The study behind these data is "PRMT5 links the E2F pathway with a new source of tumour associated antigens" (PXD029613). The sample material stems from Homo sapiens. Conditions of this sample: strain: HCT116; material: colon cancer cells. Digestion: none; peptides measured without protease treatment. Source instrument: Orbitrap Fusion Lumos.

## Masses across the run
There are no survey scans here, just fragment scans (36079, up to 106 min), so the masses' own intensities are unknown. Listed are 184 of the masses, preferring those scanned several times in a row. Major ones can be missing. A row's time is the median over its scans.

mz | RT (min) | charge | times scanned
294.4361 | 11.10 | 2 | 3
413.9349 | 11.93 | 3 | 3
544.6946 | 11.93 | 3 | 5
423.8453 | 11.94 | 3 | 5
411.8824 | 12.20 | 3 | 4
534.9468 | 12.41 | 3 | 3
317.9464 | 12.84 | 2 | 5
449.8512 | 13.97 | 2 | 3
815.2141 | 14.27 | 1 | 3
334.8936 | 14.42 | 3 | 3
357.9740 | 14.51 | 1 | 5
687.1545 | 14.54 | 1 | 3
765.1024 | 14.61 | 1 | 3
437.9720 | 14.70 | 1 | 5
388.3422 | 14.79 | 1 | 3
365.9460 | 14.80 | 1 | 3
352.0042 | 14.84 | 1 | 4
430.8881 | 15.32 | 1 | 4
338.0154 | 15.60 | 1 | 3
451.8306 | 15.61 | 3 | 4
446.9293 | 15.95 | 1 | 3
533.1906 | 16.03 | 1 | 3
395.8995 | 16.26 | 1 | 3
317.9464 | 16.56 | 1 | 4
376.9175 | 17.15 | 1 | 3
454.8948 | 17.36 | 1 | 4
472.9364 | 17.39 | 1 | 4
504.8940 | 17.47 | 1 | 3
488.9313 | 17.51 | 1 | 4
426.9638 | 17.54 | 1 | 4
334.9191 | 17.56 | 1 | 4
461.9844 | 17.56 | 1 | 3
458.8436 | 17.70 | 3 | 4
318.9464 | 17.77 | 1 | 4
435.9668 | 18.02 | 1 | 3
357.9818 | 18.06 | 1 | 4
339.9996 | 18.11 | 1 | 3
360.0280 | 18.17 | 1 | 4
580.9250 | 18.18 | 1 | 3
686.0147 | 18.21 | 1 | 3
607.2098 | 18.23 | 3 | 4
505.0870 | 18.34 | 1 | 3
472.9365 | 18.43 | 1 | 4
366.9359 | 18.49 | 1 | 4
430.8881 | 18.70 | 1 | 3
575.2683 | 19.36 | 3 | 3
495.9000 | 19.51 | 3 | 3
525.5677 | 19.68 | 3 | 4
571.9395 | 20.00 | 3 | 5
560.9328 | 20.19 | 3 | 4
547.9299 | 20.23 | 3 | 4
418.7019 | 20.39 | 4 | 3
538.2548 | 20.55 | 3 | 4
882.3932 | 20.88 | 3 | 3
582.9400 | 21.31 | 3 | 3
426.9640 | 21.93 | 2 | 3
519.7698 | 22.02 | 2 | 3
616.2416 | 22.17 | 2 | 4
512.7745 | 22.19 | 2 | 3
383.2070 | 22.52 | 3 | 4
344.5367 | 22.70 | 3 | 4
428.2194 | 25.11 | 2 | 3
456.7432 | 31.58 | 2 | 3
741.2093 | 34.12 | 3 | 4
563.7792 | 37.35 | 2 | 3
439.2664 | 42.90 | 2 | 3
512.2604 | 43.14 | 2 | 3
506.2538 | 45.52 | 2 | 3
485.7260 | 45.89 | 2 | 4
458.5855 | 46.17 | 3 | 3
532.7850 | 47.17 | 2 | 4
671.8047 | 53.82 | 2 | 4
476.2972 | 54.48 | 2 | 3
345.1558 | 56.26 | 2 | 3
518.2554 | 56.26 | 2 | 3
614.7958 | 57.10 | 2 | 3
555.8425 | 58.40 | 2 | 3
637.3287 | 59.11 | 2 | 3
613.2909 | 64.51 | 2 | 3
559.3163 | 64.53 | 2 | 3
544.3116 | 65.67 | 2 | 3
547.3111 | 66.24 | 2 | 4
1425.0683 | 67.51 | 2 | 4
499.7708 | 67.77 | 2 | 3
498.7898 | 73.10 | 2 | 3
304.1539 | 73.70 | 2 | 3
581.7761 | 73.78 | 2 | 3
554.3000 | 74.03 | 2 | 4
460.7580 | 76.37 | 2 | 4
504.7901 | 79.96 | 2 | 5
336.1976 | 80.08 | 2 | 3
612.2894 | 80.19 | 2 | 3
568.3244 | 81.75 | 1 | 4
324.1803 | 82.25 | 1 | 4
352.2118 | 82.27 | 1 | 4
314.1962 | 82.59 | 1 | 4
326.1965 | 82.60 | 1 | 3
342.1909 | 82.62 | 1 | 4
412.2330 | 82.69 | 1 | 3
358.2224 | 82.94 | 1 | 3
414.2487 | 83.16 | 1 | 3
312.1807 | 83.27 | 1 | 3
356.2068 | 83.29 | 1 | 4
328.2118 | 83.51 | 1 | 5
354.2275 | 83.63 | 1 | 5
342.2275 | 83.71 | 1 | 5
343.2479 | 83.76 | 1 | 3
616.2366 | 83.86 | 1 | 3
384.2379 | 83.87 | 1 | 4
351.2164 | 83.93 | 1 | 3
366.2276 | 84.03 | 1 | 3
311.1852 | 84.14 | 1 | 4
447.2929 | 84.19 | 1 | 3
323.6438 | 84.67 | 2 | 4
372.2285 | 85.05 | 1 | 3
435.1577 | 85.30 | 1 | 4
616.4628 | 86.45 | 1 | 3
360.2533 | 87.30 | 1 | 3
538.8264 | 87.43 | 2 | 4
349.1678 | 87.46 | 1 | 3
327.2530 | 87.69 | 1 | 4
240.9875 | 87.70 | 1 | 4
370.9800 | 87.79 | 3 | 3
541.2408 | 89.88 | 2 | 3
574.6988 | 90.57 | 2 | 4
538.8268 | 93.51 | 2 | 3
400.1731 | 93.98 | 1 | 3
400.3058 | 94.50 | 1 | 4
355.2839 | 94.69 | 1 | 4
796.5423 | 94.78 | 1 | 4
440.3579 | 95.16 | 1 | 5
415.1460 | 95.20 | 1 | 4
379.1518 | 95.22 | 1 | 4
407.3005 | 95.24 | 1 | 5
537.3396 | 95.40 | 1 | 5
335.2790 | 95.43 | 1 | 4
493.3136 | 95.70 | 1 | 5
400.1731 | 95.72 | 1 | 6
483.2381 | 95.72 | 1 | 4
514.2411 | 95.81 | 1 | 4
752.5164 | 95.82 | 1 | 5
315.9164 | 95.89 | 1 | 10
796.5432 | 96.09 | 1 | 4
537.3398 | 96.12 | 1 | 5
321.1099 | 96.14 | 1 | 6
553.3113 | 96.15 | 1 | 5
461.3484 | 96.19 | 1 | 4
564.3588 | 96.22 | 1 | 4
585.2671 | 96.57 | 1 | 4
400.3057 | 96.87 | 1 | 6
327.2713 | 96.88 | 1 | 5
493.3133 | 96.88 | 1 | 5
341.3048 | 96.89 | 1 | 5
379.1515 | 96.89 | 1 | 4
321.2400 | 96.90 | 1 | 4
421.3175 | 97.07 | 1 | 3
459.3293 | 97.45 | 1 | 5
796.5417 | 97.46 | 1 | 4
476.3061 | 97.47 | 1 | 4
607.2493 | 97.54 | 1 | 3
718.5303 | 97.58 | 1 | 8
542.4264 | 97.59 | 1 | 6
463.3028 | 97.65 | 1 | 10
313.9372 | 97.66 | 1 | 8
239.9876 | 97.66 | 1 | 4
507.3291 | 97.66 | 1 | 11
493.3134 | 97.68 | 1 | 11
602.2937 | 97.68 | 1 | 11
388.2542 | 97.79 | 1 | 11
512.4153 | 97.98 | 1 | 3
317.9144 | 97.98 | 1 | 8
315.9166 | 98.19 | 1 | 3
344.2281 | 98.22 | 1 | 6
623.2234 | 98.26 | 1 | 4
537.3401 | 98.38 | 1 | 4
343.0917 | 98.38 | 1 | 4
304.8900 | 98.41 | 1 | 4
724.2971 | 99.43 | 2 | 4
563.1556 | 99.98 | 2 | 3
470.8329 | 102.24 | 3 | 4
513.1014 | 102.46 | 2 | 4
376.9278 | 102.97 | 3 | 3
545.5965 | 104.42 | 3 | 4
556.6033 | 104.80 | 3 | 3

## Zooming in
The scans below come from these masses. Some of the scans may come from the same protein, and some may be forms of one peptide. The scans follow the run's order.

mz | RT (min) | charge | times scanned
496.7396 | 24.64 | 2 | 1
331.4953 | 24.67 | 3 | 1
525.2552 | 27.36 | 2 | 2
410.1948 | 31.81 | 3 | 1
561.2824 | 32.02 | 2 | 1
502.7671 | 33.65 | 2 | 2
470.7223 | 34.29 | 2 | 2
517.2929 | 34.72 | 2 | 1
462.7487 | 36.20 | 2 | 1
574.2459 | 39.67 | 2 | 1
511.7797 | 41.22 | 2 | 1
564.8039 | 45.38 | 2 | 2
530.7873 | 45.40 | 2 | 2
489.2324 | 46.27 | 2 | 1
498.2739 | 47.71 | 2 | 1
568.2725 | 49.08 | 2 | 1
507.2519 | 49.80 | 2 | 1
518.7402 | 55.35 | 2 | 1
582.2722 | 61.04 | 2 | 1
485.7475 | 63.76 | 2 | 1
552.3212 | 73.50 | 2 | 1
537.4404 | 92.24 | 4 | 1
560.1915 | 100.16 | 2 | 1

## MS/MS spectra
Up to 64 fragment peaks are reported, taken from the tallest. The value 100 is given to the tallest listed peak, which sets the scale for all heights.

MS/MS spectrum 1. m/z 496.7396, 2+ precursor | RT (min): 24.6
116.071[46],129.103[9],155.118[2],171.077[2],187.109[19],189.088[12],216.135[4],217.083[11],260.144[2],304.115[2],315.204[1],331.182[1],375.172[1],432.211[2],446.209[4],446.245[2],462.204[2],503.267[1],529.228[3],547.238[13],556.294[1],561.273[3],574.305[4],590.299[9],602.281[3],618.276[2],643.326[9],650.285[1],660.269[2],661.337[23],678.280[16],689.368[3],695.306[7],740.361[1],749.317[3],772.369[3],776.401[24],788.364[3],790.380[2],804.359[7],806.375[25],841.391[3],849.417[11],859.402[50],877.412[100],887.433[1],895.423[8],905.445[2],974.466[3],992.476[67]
Peptide matches:
* SESKDMKAP [very strong, 99%]
Source protein: Tetratricopeptide repeat protein 39C (TTC39C, Q8N584)
Annotation: 116.071 y1, 187.109 y2, 189.088 a2, 216.135 SK internal, 217.083 b2, 260.144 MK internal, 304.115 b3, 315.204 y3, 331.182 MKA internal, 375.172 KDM internal, 432.211 b4, 446.209 DMKA internal, 446.245 y4, 462.204 SKDM internal, 503.267 KDMK internal, 529.228 b5-18, 547.238 b5, 561.273 y5, 650.285 a6, 660.269 b6-18, 678.280 b6, 689.368 y6, 776.401 y7, 788.364 b7-18, 806.375 b7, 849.417 a8, 859.402 b8-18, 877.412 b8, 887.433 y8-18, 905.445 y8, 992.476 parent

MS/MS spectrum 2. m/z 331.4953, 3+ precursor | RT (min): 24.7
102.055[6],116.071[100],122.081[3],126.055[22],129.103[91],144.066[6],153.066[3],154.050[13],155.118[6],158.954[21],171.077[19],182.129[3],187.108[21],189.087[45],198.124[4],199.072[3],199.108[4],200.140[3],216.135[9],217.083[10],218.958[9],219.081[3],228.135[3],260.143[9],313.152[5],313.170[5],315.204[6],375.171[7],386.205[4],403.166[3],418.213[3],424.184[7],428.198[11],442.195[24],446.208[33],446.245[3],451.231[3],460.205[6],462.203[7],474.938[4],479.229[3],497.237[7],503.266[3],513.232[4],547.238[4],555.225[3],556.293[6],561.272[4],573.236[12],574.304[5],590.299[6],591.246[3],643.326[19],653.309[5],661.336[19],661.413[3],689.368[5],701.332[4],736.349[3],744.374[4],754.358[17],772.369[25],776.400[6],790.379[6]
The same neutral mass as scan 1, in a different charge state and at about the same time. Shared peaks include scan 1's b5, y1, y2, y3, y4, y5, y6 and y7.
Peptide matches:
* SESKDMKAP [very strong, 99%]
Source protein: Tetratricopeptide repeat protein 39C (TTC39C, Q8N584)
Annotation: 102.055 Imm-E, 116.071 y1, 187.108 y2, 189.087 a2, 199.072 b2-18, 217.083 b2, 315.204 y3, 375.171 KDM internal, 446.208 DMKA internal, 446.245 y4, 460.205 ESKD internal, 462.203 SKDM internal, 503.266 KDMK internal, 547.238 b5, 561.272 y5, 689.368 y6, 776.400 y7

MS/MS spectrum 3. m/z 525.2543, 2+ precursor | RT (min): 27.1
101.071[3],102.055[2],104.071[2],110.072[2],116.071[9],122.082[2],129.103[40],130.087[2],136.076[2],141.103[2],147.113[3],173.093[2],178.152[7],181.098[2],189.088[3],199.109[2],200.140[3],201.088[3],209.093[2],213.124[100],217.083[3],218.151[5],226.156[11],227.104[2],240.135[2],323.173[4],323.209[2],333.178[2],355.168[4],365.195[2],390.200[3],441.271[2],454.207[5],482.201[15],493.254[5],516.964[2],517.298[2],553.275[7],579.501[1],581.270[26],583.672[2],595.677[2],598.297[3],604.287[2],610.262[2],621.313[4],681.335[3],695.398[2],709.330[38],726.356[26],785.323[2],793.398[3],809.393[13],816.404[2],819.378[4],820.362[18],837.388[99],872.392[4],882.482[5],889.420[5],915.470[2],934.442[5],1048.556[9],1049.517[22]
Peptide matches:
* SEQHVQQPP [very strong, 99%]
Source protein: Aryl hydrocarbon receptor nuclear translocator (ARNT, P27540)
Annotation: 101.071 Imm-Q, 102.055 Imm-E, 110.072 Imm-H, 116.071 y1, 189.088 a2, 213.124 y2, 217.083 b2, 323.173 y3-18, 355.168 b6^2+, 365.195 QHV internal, 454.207 a4, 482.201 b4, 493.254 QHVQ internal, 553.275 a5, 581.270 b5, 681.335 a6, 709.330 b6, 809.393 a7, 816.404 y7-17, 819.378 b7-18, 820.362 b7-17, 837.388 b7, 934.442 b8

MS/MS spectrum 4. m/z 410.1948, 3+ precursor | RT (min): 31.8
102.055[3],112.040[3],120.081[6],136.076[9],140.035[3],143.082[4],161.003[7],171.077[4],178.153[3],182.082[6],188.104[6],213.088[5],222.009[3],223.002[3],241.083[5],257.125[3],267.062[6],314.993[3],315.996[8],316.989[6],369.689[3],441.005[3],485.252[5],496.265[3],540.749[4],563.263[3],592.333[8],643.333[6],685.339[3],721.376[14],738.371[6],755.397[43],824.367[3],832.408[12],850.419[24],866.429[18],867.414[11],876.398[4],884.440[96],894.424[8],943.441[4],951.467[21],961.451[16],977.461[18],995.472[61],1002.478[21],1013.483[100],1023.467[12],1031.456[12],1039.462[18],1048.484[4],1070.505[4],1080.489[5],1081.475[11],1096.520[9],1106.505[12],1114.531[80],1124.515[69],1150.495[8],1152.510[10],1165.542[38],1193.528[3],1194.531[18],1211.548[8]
Peptide matches:
* NTEENRRFY [very strong, 99%]
Source protein: Fructose-bisphosphate aldolase A (ALDOA, P04075)
Annotation: 102.055 Imm-E, 120.081 Imm-F, 136.076 Imm-Y, 182.082 y1, 188.104 a2, 369.689 y5-17^2+, 485.252 y3, 738.371 y5-17, 755.397 y5, 866.429 y6-18, 867.414 y6-17, 884.440 y6, 995.472 y7-18, 1013.483 y7, 1096.520 y8-18, 1114.531 y8

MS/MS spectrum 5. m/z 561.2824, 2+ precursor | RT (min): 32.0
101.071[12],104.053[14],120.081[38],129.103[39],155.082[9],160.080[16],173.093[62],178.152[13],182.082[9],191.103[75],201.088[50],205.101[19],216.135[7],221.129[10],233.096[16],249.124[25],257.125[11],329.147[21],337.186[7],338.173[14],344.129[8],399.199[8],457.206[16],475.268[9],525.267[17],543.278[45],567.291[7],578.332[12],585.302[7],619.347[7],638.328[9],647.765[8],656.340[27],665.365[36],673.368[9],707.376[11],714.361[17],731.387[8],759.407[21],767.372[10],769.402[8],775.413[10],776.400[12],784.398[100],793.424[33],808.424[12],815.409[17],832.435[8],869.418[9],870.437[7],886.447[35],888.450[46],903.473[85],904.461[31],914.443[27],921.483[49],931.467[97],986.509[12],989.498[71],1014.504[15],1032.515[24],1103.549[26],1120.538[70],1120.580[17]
Peptide matches:
* AEQQKAQFTA [very strong, 99%]
Source protein: Mitochondrial import inner membrane translocase subunit Tim8 B (TIMM8B, Q9Y5J9)
Annotation: 101.071 Imm-Q, 120.081 Imm-F, 173.093 a2, 191.103 y2, 201.088 b2, 221.129 FT-28 internal, 249.124 FT internal, 257.125 QQ internal, 329.147 b3, 338.173 y3, 457.206 b4, 475.268 KAQF internal, 567.291 b5-18, 585.302 b5, 638.328 b6-18, 656.340 b6, 665.365 y6, 767.372 b7-17, 775.413 y7-18, 776.400 y7-17, 784.398 b7, 793.424 y7, 903.473 y8-18, 904.461 y8-17, 914.443 b8-17, 921.483 y8, 931.467 b8, 1014.504 b9-18, 1032.515 b9

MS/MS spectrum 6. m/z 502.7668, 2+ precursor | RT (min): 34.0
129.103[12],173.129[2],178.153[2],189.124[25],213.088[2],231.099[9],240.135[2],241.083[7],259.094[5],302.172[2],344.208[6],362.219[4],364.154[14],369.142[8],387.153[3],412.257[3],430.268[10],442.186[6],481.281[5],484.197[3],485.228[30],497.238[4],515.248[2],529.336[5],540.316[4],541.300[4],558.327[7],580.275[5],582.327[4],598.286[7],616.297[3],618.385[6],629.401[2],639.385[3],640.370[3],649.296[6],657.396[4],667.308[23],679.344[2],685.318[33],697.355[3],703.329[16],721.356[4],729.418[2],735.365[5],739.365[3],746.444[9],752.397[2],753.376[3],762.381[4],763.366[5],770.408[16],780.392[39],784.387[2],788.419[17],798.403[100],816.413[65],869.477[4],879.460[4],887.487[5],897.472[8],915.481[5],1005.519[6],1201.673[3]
Peptide matches:
* EEQKTSLVA [very strong, 99%]
Source protein: Bifunctional 3'-5' exonuclease/ATP-dependent helicase WRN (WRN, Q14191)
Annotation: 189.124 y2, 231.099 a2, 241.083 b2-18, 259.094 b2, 302.172 TSL internal, 369.142 b3-18, 387.153 b3, 430.268 KTSL internal, 497.238 b4-18, 515.248 b4, 598.286 b5-18, 616.297 b5, 618.385 y6, 685.318 b6-18, 703.329 b6, 729.418 y7-17, 746.444 y7, 788.419 a7, 798.403 b7-18, 816.413 b7, 887.487 a8, 897.472 b8-18, 915.481 b8

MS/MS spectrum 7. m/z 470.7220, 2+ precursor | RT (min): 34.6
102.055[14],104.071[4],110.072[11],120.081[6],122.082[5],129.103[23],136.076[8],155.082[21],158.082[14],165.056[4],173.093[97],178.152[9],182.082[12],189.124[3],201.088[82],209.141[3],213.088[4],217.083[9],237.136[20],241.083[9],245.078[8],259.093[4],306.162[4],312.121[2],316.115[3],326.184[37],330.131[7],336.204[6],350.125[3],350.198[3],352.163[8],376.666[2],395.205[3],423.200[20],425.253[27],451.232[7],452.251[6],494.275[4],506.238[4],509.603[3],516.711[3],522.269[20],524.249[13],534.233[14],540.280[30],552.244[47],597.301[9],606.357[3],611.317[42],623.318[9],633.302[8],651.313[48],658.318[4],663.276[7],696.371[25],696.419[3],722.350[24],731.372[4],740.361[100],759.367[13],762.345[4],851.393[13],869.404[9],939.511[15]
Peptide matches:
* AEEADVHVA [very strong, 98%]
Source protein: Enolase-phosphatase E1 (ENOPH1, Q9UHY7)
Annotation: 102.055 Imm-E, 110.072 Imm-H, 173.093 a2, 189.124 y2, 201.088 b2, 209.141 VH-28 internal, 237.136 VH internal, 241.083 EE-18 internal, 259.093 EE internal, 306.162 y6^2+, 312.121 b3-18, 316.115 EAD internal, 326.184 y3, 330.131 b3, 336.204 VHV internal, 352.163 DVH internal, 376.666 b7^2+, 423.200 ADVH internal, 425.253 y4, 451.232 DVHV internal, 522.269 y5-18, 540.280 y5, 611.317 y6, 722.350 y7-18, 740.361 y7, 851.393 b8, 869.404 y8
Another precursor seems to contribute: DEVRTGTY, 2+, precursor 470.72. Ions: 182.082 y1, 245.078 b2, 597.301 y5, 658.318 b6, 696.371 y6, 759.367 b7

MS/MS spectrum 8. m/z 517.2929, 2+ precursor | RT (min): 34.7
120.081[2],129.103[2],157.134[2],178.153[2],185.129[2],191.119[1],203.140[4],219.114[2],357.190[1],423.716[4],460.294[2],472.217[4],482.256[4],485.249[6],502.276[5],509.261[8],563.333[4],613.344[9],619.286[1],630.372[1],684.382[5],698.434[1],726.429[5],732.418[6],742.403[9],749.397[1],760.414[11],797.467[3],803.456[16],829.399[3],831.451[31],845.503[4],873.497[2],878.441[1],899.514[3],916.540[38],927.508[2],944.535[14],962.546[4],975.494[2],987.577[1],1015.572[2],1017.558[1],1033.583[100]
Peptide matches:
* REAQKFALA [very strong, 99%]
Source protein: Transmembrane protein 177 (TMEM177, Q53S58)
Annotation: 120.081 Imm-F, 185.129 y2-18, 203.140 y2, 357.190 b3, 460.294 KFAL internal, 485.249 b4, 613.344 b5, 732.418 a6, 742.403 b6-18, 760.414 b6, 803.456 a7, 831.451 b7, 916.540 a8, 927.508 b8-17, 944.535 b8, 1033.583 parent
Another precursor seems to contribute: READFARVA, 2+, precursor 517.77. Ions: 472.217 b4, 563.333 y5, 619.286 b5, 749.397 y7, 878.441 y8

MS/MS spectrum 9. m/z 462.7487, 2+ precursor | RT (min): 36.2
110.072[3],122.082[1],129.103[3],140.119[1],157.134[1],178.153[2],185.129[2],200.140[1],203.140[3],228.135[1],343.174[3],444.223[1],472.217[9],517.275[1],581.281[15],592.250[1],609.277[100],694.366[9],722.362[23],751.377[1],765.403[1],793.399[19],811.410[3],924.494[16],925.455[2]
Peptide matches:
* RADEHIAL [very strong, 98%]
Source protein: TIR domain-containing adapter molecule 1 (TICAM1, Q8IUC6)
Annotation: 110.072 Imm-H, 185.129 y2-18, 203.140 y2, 343.174 b3, 444.223 a4, 472.217 b4, 581.281 a5, 592.250 b5-17, 609.277 b5, 694.366 a6, 722.362 b6, 765.403 a7, 793.399 b7, 924.494 parent

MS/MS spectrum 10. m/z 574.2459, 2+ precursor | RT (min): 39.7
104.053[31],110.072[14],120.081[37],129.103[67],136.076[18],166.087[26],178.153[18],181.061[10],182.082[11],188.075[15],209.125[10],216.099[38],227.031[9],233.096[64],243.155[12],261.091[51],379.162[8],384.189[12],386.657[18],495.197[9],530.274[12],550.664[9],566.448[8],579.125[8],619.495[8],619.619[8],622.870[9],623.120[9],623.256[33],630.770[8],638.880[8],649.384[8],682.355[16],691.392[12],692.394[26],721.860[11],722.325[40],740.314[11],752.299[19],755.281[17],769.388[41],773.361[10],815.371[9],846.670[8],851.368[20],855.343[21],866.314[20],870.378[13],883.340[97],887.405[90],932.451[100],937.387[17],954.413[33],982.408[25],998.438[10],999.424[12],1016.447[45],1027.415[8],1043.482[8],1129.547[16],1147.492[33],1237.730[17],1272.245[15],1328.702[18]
Peptide matches:
* MENENHQVF [very strong, 99%]
Source protein: MORC family CW-type zinc finger protein 4 (MORC4, Q8TE76)
Annotation: 104.053 Imm-M, 110.072 Imm-H, 120.081 Imm-F, 166.087 y1, 233.096 a2, 261.091 b2, 495.197 NENH internal, 530.274 y4, 755.281 b6, 773.361 y6, 855.343 a7, 866.314 b7-17, 870.378 y7-17, 883.340 b7, 887.405 y7, 954.413 a8, 982.408 b8, 998.438 y8-18, 999.424 y8-17, 1016.447 y8, 1147.492 parent

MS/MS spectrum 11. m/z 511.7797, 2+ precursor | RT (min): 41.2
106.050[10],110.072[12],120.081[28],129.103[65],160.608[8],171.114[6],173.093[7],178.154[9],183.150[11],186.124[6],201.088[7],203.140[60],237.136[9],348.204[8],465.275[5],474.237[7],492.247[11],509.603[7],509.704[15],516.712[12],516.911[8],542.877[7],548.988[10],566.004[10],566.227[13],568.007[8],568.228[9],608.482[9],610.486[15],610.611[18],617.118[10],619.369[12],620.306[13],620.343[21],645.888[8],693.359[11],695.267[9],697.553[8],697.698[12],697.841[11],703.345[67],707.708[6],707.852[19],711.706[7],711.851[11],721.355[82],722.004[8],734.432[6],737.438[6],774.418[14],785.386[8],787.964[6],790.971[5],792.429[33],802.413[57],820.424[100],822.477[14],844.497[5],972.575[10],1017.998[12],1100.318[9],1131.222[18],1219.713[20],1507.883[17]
Peptide matches:
* AEKYQTVIA [very strong, 99%]
Source protein: Squalene synthase (FDFT1, P37268)
Annotation: 173.093 a2, 201.088 b2, 203.140 y2, 474.237 b4-18, 492.247 b4, 620.306 b5, 693.359 a6, 703.345 b6-18, 721.355 b6, 792.429 a7, 802.413 b7-18, 820.424 b7, 822.477 y7

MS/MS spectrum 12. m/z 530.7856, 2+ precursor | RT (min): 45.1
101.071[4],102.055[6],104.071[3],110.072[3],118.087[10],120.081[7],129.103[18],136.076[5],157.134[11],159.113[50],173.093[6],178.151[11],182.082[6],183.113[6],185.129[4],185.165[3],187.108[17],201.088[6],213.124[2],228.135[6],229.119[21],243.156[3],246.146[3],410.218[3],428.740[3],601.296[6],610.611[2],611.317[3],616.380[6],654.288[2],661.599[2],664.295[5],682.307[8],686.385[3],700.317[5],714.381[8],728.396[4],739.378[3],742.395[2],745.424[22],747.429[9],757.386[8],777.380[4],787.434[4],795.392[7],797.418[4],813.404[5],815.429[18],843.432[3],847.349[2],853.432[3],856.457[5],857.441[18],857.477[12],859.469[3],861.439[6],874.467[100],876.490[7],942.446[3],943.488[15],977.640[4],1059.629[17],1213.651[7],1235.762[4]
Peptide matches:
* SVEERITQV [very strong, 99%]
Source protein: Chromodomain-helicase-DNA-binding protein 4 (CHD4, Q14839) (or a close relative)
Annotation: 101.071 Imm-Q, 102.055 Imm-E, 118.087 y1, 159.113 a2, 187.108 b2, 228.135 y2-18, 229.119 y2-17, 246.146 y2, 601.296 b5, 616.380 y5, 686.385 a6, 714.381 b6, 728.396 y6-17, 745.424 y6, 787.434 a7, 797.418 b7-18, 815.429 b7, 856.457 y7-18, 857.441 y7-17, 874.467 y7, 943.488 b8

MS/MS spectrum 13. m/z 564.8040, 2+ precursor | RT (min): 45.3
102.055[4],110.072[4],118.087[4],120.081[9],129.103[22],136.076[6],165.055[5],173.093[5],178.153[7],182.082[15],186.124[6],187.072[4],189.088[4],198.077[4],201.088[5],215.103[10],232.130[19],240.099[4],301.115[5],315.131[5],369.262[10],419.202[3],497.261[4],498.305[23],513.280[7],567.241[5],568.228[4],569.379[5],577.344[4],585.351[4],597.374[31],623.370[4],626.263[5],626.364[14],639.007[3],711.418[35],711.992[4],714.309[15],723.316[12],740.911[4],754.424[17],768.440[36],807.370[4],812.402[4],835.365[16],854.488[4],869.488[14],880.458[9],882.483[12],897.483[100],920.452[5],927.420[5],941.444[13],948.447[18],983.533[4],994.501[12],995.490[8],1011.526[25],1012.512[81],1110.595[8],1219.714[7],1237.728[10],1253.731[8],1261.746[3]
Peptide matches:
* RLVEVNGENV [very strong, 99%]
Source protein: Na(+)/H(+) exchange regulatory cofactor NHE-RF1 (NHERF1, O14745)
Annotation: 102.055 Imm-E, 118.087 y1, 187.072 GE internal, 215.103 y2-17, 232.130 y2, 301.115 NGE internal, 369.262 b3, 497.261 b9-18^2+, 498.305 b4, 569.379 a5, 597.374 b5, 711.418 b6, 768.440 b7, 869.488 a8, 880.458 b8-17, 897.483 b8, 983.533 a9, 994.501 b9-17, 1011.526 b9

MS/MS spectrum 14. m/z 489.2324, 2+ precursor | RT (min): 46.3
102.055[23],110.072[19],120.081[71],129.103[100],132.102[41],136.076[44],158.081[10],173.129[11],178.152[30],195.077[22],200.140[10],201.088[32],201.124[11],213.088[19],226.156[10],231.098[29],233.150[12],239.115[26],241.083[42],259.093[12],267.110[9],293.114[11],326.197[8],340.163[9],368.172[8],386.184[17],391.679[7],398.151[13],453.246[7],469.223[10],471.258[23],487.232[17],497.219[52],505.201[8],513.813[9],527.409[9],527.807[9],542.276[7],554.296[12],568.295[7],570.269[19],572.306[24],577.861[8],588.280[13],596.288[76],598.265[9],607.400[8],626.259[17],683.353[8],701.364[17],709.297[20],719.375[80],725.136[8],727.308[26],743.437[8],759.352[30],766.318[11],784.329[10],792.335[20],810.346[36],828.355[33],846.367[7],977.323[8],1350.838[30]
Peptide matches:
* EEFTHTTL [very strong, 99%]
Source protein: H(+)/Cl(-) exchange transporter 3 (CLCN3, P51790)
Annotation: 102.055 a1, 110.072 Imm-H, 120.081 Imm-F, 132.102 y1, 231.098 a2, 233.150 y2, 241.083 b2-18, 259.093 b2, 340.163 THT internal, 368.172 FTH-18 internal, 386.184 FTH internal, 453.246 y4-18, 471.258 y4, 487.232 FTHT internal, 554.296 y5-18, 572.306 y5, 626.259 b5-18, 701.364 y6-18, 719.375 y6, 727.308 b6-18, 828.355 b7-18, 846.367 b7

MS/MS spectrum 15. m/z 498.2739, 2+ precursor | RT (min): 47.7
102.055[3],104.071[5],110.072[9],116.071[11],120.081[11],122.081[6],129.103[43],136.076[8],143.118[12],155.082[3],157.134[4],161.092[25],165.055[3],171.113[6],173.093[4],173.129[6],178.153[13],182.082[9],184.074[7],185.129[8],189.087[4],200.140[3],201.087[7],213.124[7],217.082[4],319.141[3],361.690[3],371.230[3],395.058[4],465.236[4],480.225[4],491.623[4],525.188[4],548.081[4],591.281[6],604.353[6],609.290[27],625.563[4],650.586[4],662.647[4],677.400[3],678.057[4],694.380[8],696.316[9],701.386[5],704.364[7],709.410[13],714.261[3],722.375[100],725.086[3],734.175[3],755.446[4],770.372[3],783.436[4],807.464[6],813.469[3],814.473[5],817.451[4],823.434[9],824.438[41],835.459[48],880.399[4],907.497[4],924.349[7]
Peptide matches:
* TTVYEKLAA [weak, 45%]
* VSSYTAIIAA [very weak, 20%]
Another sequence also explains some of the peaks.
Source protein: Kinesin-like protein KIF14 (KIF14, Q15058), if the peptide is right
Annotation (best match): 102.055 Imm-E, 136.076 Imm-Y, 161.092 y2, 361.690 b6^2+, 371.230 EKL internal, 465.236 b4, 694.380 y6, 704.364 b6-18, 722.375 b6, 807.464 a7, 817.451 b7-18, 835.459 b7

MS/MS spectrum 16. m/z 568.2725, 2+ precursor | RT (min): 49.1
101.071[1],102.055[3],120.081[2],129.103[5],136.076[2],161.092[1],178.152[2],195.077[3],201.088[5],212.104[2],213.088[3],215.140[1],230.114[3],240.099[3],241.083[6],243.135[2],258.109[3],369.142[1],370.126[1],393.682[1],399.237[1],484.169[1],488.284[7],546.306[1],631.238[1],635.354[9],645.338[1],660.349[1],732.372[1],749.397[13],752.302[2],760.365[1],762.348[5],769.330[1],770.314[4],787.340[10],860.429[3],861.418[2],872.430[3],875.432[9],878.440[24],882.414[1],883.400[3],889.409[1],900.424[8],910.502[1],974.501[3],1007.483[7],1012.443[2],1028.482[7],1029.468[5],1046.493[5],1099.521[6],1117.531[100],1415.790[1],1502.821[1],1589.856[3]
Peptide matches:
* QEENFRLEA [very strong, 99%]
Source protein: Protein Hook homolog 1 (HOOK1, Q9UJC3)
Annotation: 101.071 a1, 102.055 Imm-E, 120.081 Imm-F, 201.088 y2-18, 215.140 LE-28 internal, 230.114 a2, 240.099 b2-18, 241.083 b2-17, 243.135 LE internal, 258.109 b2, 369.142 b3-18, 370.126 b3-17, 393.682 b6-18^2+, 399.237 RLE internal, 484.169 b4-17, 488.284 y4, 546.306 FRLE internal, 631.238 b5-17, 635.354 y5, 732.372 y6-17, 749.397 y6, 787.340 b6-17, 860.429 y7-18, 861.418 y7-17, 878.440 y7, 900.424 b7-17, 1007.483 y8, 1028.482 b8-18, 1029.468 b8-17, 1046.493 b8

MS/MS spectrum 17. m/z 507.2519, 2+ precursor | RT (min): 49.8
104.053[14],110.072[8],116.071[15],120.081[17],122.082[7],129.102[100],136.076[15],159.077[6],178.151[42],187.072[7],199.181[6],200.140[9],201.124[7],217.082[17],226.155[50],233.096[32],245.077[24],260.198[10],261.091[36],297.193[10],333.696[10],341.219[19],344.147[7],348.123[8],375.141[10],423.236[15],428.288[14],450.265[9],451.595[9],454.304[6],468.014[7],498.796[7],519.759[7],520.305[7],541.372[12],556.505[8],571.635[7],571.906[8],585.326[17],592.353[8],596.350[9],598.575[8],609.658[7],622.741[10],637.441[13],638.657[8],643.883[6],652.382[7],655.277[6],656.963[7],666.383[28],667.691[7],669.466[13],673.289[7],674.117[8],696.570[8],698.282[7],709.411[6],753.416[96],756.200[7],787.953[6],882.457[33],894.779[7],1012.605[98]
Peptide matches:
* MESPDLPKP [very strong, 99%]
Source protein: Cyclin-dependent kinase 18 (CDK18, Q07002)
Annotation: 104.053 Imm-M, 116.071 y1, 226.155 y2-18, 233.096 a2, 261.091 b2, 333.696 y6^2+, 341.219 y3, 348.123 b3, 454.304 y4, 655.277 b6-18, 666.383 y6, 673.289 b6, 753.416 y7, 882.457 y8

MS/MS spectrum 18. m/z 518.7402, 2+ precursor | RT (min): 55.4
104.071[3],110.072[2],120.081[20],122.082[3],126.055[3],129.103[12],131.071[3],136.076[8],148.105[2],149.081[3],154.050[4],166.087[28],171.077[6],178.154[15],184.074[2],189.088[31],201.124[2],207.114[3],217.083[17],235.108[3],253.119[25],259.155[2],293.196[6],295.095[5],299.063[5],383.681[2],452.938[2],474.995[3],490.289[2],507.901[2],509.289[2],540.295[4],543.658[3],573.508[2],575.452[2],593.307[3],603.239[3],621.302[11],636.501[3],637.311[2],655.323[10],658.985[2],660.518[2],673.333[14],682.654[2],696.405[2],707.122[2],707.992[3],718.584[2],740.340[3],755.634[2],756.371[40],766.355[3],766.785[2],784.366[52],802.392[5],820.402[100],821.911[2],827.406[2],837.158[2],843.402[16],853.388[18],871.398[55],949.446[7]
Peptide matches:
* SEFRTYSF [very strong, 99%]
Source protein: Cyclin-dependent kinase 18 (CDK18, Q07002)
Annotation: 120.081 Imm-F, 136.076 Imm-Y, 166.087 y1, 189.088 a2, 217.083 b2, 235.108 y2-18, 253.119 y2, 383.681 b6-18^2+, 593.307 a5, 621.302 b5, 655.323 y5-18, 673.333 y5, 756.371 a6, 766.355 b6-18, 784.366 b6, 802.392 y6-18, 820.402 y6, 843.402 a7, 853.388 b7-18, 871.398 b7, 949.446 y7

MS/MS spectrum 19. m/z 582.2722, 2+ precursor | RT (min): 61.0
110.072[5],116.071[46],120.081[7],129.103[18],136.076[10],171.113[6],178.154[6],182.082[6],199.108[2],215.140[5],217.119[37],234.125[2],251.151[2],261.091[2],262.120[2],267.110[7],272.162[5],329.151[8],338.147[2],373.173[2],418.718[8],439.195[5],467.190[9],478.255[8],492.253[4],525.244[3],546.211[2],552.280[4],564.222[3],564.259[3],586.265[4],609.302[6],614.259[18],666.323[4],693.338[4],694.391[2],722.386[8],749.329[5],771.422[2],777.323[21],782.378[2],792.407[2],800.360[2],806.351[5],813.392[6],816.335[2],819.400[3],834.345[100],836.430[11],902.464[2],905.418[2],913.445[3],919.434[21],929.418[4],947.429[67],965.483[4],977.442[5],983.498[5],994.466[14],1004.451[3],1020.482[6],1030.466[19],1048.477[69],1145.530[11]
Peptide matches:
* HEAEFYGITP [very strong, 99%]
Source protein: BTB/POZ domain-containing protein KCTD3 (KCTD3, Q9Y597)
Annotation: 110.072 Imm-H, 116.071 y1, 120.081 Imm-F, 136.076 Imm-Y, 171.113 GI internal, 199.108 y2-18, 215.140 IT internal, 217.119 y2, 267.110 b2, 272.162 GIT internal, 338.147 b3, 439.195 a4, 467.190 b4, 586.265 a5, 614.259 b5, 749.329 a6, 777.323 b6, 806.351 a7, 816.335 b7-18, 834.345 b7, 919.434 a8, 929.418 b8-18, 947.429 b8, 1020.482 a9, 1030.466 b9-18, 1048.477 b9

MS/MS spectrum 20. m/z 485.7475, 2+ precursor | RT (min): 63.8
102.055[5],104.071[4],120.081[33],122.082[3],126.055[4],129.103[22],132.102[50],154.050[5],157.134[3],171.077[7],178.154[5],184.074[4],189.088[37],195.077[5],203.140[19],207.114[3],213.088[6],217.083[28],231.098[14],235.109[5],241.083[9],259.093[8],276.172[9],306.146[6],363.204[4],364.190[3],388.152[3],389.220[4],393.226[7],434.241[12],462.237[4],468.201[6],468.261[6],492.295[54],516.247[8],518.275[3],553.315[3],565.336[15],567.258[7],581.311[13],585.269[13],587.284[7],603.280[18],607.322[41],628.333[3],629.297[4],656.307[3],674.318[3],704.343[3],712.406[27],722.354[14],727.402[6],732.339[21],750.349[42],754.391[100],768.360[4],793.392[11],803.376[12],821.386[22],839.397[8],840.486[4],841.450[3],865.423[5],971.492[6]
Peptide matches:
* EEFKSFAL [very strong, 99%]
Source protein: Lysophosphatidylcholine acyltransferase 2 (LPCAT2, Q7L5N7)
Annotation: 102.055 a1, 120.081 Imm-F, 132.102 y1, 203.140 y2, 231.098 a2, 241.083 b2-18, 259.093 b2, 306.146 SFA internal, 363.204 FKS internal, 388.152 b3-18, 434.241 KSFA internal, 516.247 b4-18, 565.336 y5, 603.280 b5-18, 712.406 y6, 750.349 b6-18, 768.360 b6, 821.386 b7-18, 839.397 b7, 841.450 y7
Another precursor seems to contribute: SEFDVRAF, 2+, precursor 485.73. Ions: 217.083 b2, 393.226 y3, 492.295 y4, 607.322 y5, 754.391 y6

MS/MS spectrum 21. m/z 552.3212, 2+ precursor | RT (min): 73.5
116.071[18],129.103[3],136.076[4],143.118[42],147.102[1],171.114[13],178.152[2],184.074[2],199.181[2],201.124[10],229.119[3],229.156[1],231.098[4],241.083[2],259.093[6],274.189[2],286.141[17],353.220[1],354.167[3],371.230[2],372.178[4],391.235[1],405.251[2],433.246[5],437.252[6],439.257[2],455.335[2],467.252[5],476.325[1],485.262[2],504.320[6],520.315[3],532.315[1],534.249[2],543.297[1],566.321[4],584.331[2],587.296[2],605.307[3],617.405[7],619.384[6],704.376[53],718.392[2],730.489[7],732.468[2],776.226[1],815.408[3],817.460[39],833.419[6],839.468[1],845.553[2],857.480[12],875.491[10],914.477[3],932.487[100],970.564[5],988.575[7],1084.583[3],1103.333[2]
Peptide matches:
* EELIVKYLP [very strong, 99%]
Source protein: LON peptidase N-terminal domain and RING finger protein 1 (LONRF1, Q17RB8)
Annotation: 116.071 y1, 136.076 Imm-Y, 229.156 y2, 231.098 a2, 241.083 b2-18, 259.093 b2, 354.167 b3-18, 372.178 b3, 391.235 VKY internal, 405.251 KYL internal, 467.252 b4-18, 485.262 b4, 504.320 IVKY internal, 520.315 y4, 566.321 b5-18, 584.331 b5, 619.384 y5, 732.468 y6, 845.553 y7, 857.480 b7-18, 875.491 b7, 970.564 b8-18, 988.575 b8

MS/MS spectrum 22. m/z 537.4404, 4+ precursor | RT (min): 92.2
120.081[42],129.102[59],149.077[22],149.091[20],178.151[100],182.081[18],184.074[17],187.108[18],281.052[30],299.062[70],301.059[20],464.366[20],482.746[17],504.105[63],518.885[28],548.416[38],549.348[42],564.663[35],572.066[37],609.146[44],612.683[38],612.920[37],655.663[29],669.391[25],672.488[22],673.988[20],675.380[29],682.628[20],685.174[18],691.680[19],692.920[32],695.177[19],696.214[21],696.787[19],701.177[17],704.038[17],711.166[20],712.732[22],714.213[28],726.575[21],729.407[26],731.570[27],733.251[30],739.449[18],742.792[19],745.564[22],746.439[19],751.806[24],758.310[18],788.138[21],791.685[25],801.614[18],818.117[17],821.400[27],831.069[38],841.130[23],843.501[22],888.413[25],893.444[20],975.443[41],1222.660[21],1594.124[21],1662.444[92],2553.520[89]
Peptide matches: unidentified

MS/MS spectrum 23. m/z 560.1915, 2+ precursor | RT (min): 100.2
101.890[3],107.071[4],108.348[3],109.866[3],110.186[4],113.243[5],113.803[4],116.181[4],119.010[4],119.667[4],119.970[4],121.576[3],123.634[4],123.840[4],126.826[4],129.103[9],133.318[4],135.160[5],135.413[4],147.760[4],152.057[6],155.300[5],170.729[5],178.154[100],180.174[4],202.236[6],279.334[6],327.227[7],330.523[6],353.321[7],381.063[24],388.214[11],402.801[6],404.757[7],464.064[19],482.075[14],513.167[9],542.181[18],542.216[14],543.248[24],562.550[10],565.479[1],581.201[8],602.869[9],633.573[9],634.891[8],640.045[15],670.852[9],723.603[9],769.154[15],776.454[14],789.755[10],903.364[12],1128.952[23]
Peptide matches: not identified

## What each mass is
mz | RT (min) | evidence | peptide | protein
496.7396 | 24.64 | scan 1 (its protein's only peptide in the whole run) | SESKDMKAP | TTC39C (rests on one peptide)
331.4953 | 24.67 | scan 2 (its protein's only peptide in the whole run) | SESKDMKAP | TTC39C (rests on one peptide)
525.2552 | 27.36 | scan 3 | SEQHVQQPP | ARNT
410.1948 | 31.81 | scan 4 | NTEENRRFY | ALDOA
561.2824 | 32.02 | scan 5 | AEQQKAQFTA | TIMM8B
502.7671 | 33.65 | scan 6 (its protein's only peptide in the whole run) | EEQKTSLVA | WRN (rests on one peptide)
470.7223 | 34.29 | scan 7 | AEEADVHVA | ENOPH1
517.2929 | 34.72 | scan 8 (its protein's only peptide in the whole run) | REAQKFALA | TMEM177 (rests on one peptide)
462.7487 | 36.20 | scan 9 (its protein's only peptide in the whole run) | RADEHIAL | TICAM1 (rests on one peptide)
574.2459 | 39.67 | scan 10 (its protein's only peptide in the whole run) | MENENHQVF | MORC4 (rests on one peptide)
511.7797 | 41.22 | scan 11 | AEKYQTVIA | FDFT1
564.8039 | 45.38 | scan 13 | RLVEVNGENV | NHERF1
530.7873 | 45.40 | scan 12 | SVEERITQV | CHD4 (or a close relative)
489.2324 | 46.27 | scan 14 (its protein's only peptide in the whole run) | EEFTHTTL | CLCN3 (rests on one peptide)
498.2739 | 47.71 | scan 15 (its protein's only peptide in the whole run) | TTVYEKLAA (only a guess) | KIF14, if the peptide is right (rests on one peptide)
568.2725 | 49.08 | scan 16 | QEENFRLEA | HOOK1
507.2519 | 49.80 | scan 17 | MESPDLPKP | CDK18
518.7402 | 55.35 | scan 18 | SEFRTYSF | CDK18
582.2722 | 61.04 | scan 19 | HEAEFYGITP | KCTD3
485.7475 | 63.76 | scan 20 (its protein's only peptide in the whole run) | EEFKSFAL | LPCAT2 (rests on one peptide)
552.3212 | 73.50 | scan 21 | EELIVKYLP | LONRF1
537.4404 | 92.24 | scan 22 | unknown | -
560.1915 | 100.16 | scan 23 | unknown | -

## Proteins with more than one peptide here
- Scans 17 and 18: 2 peptides of Cyclin-dependent kinase 18 (CDK18, Q07002). These scans cover residues 115-123 and 372-379 of its 474 residues.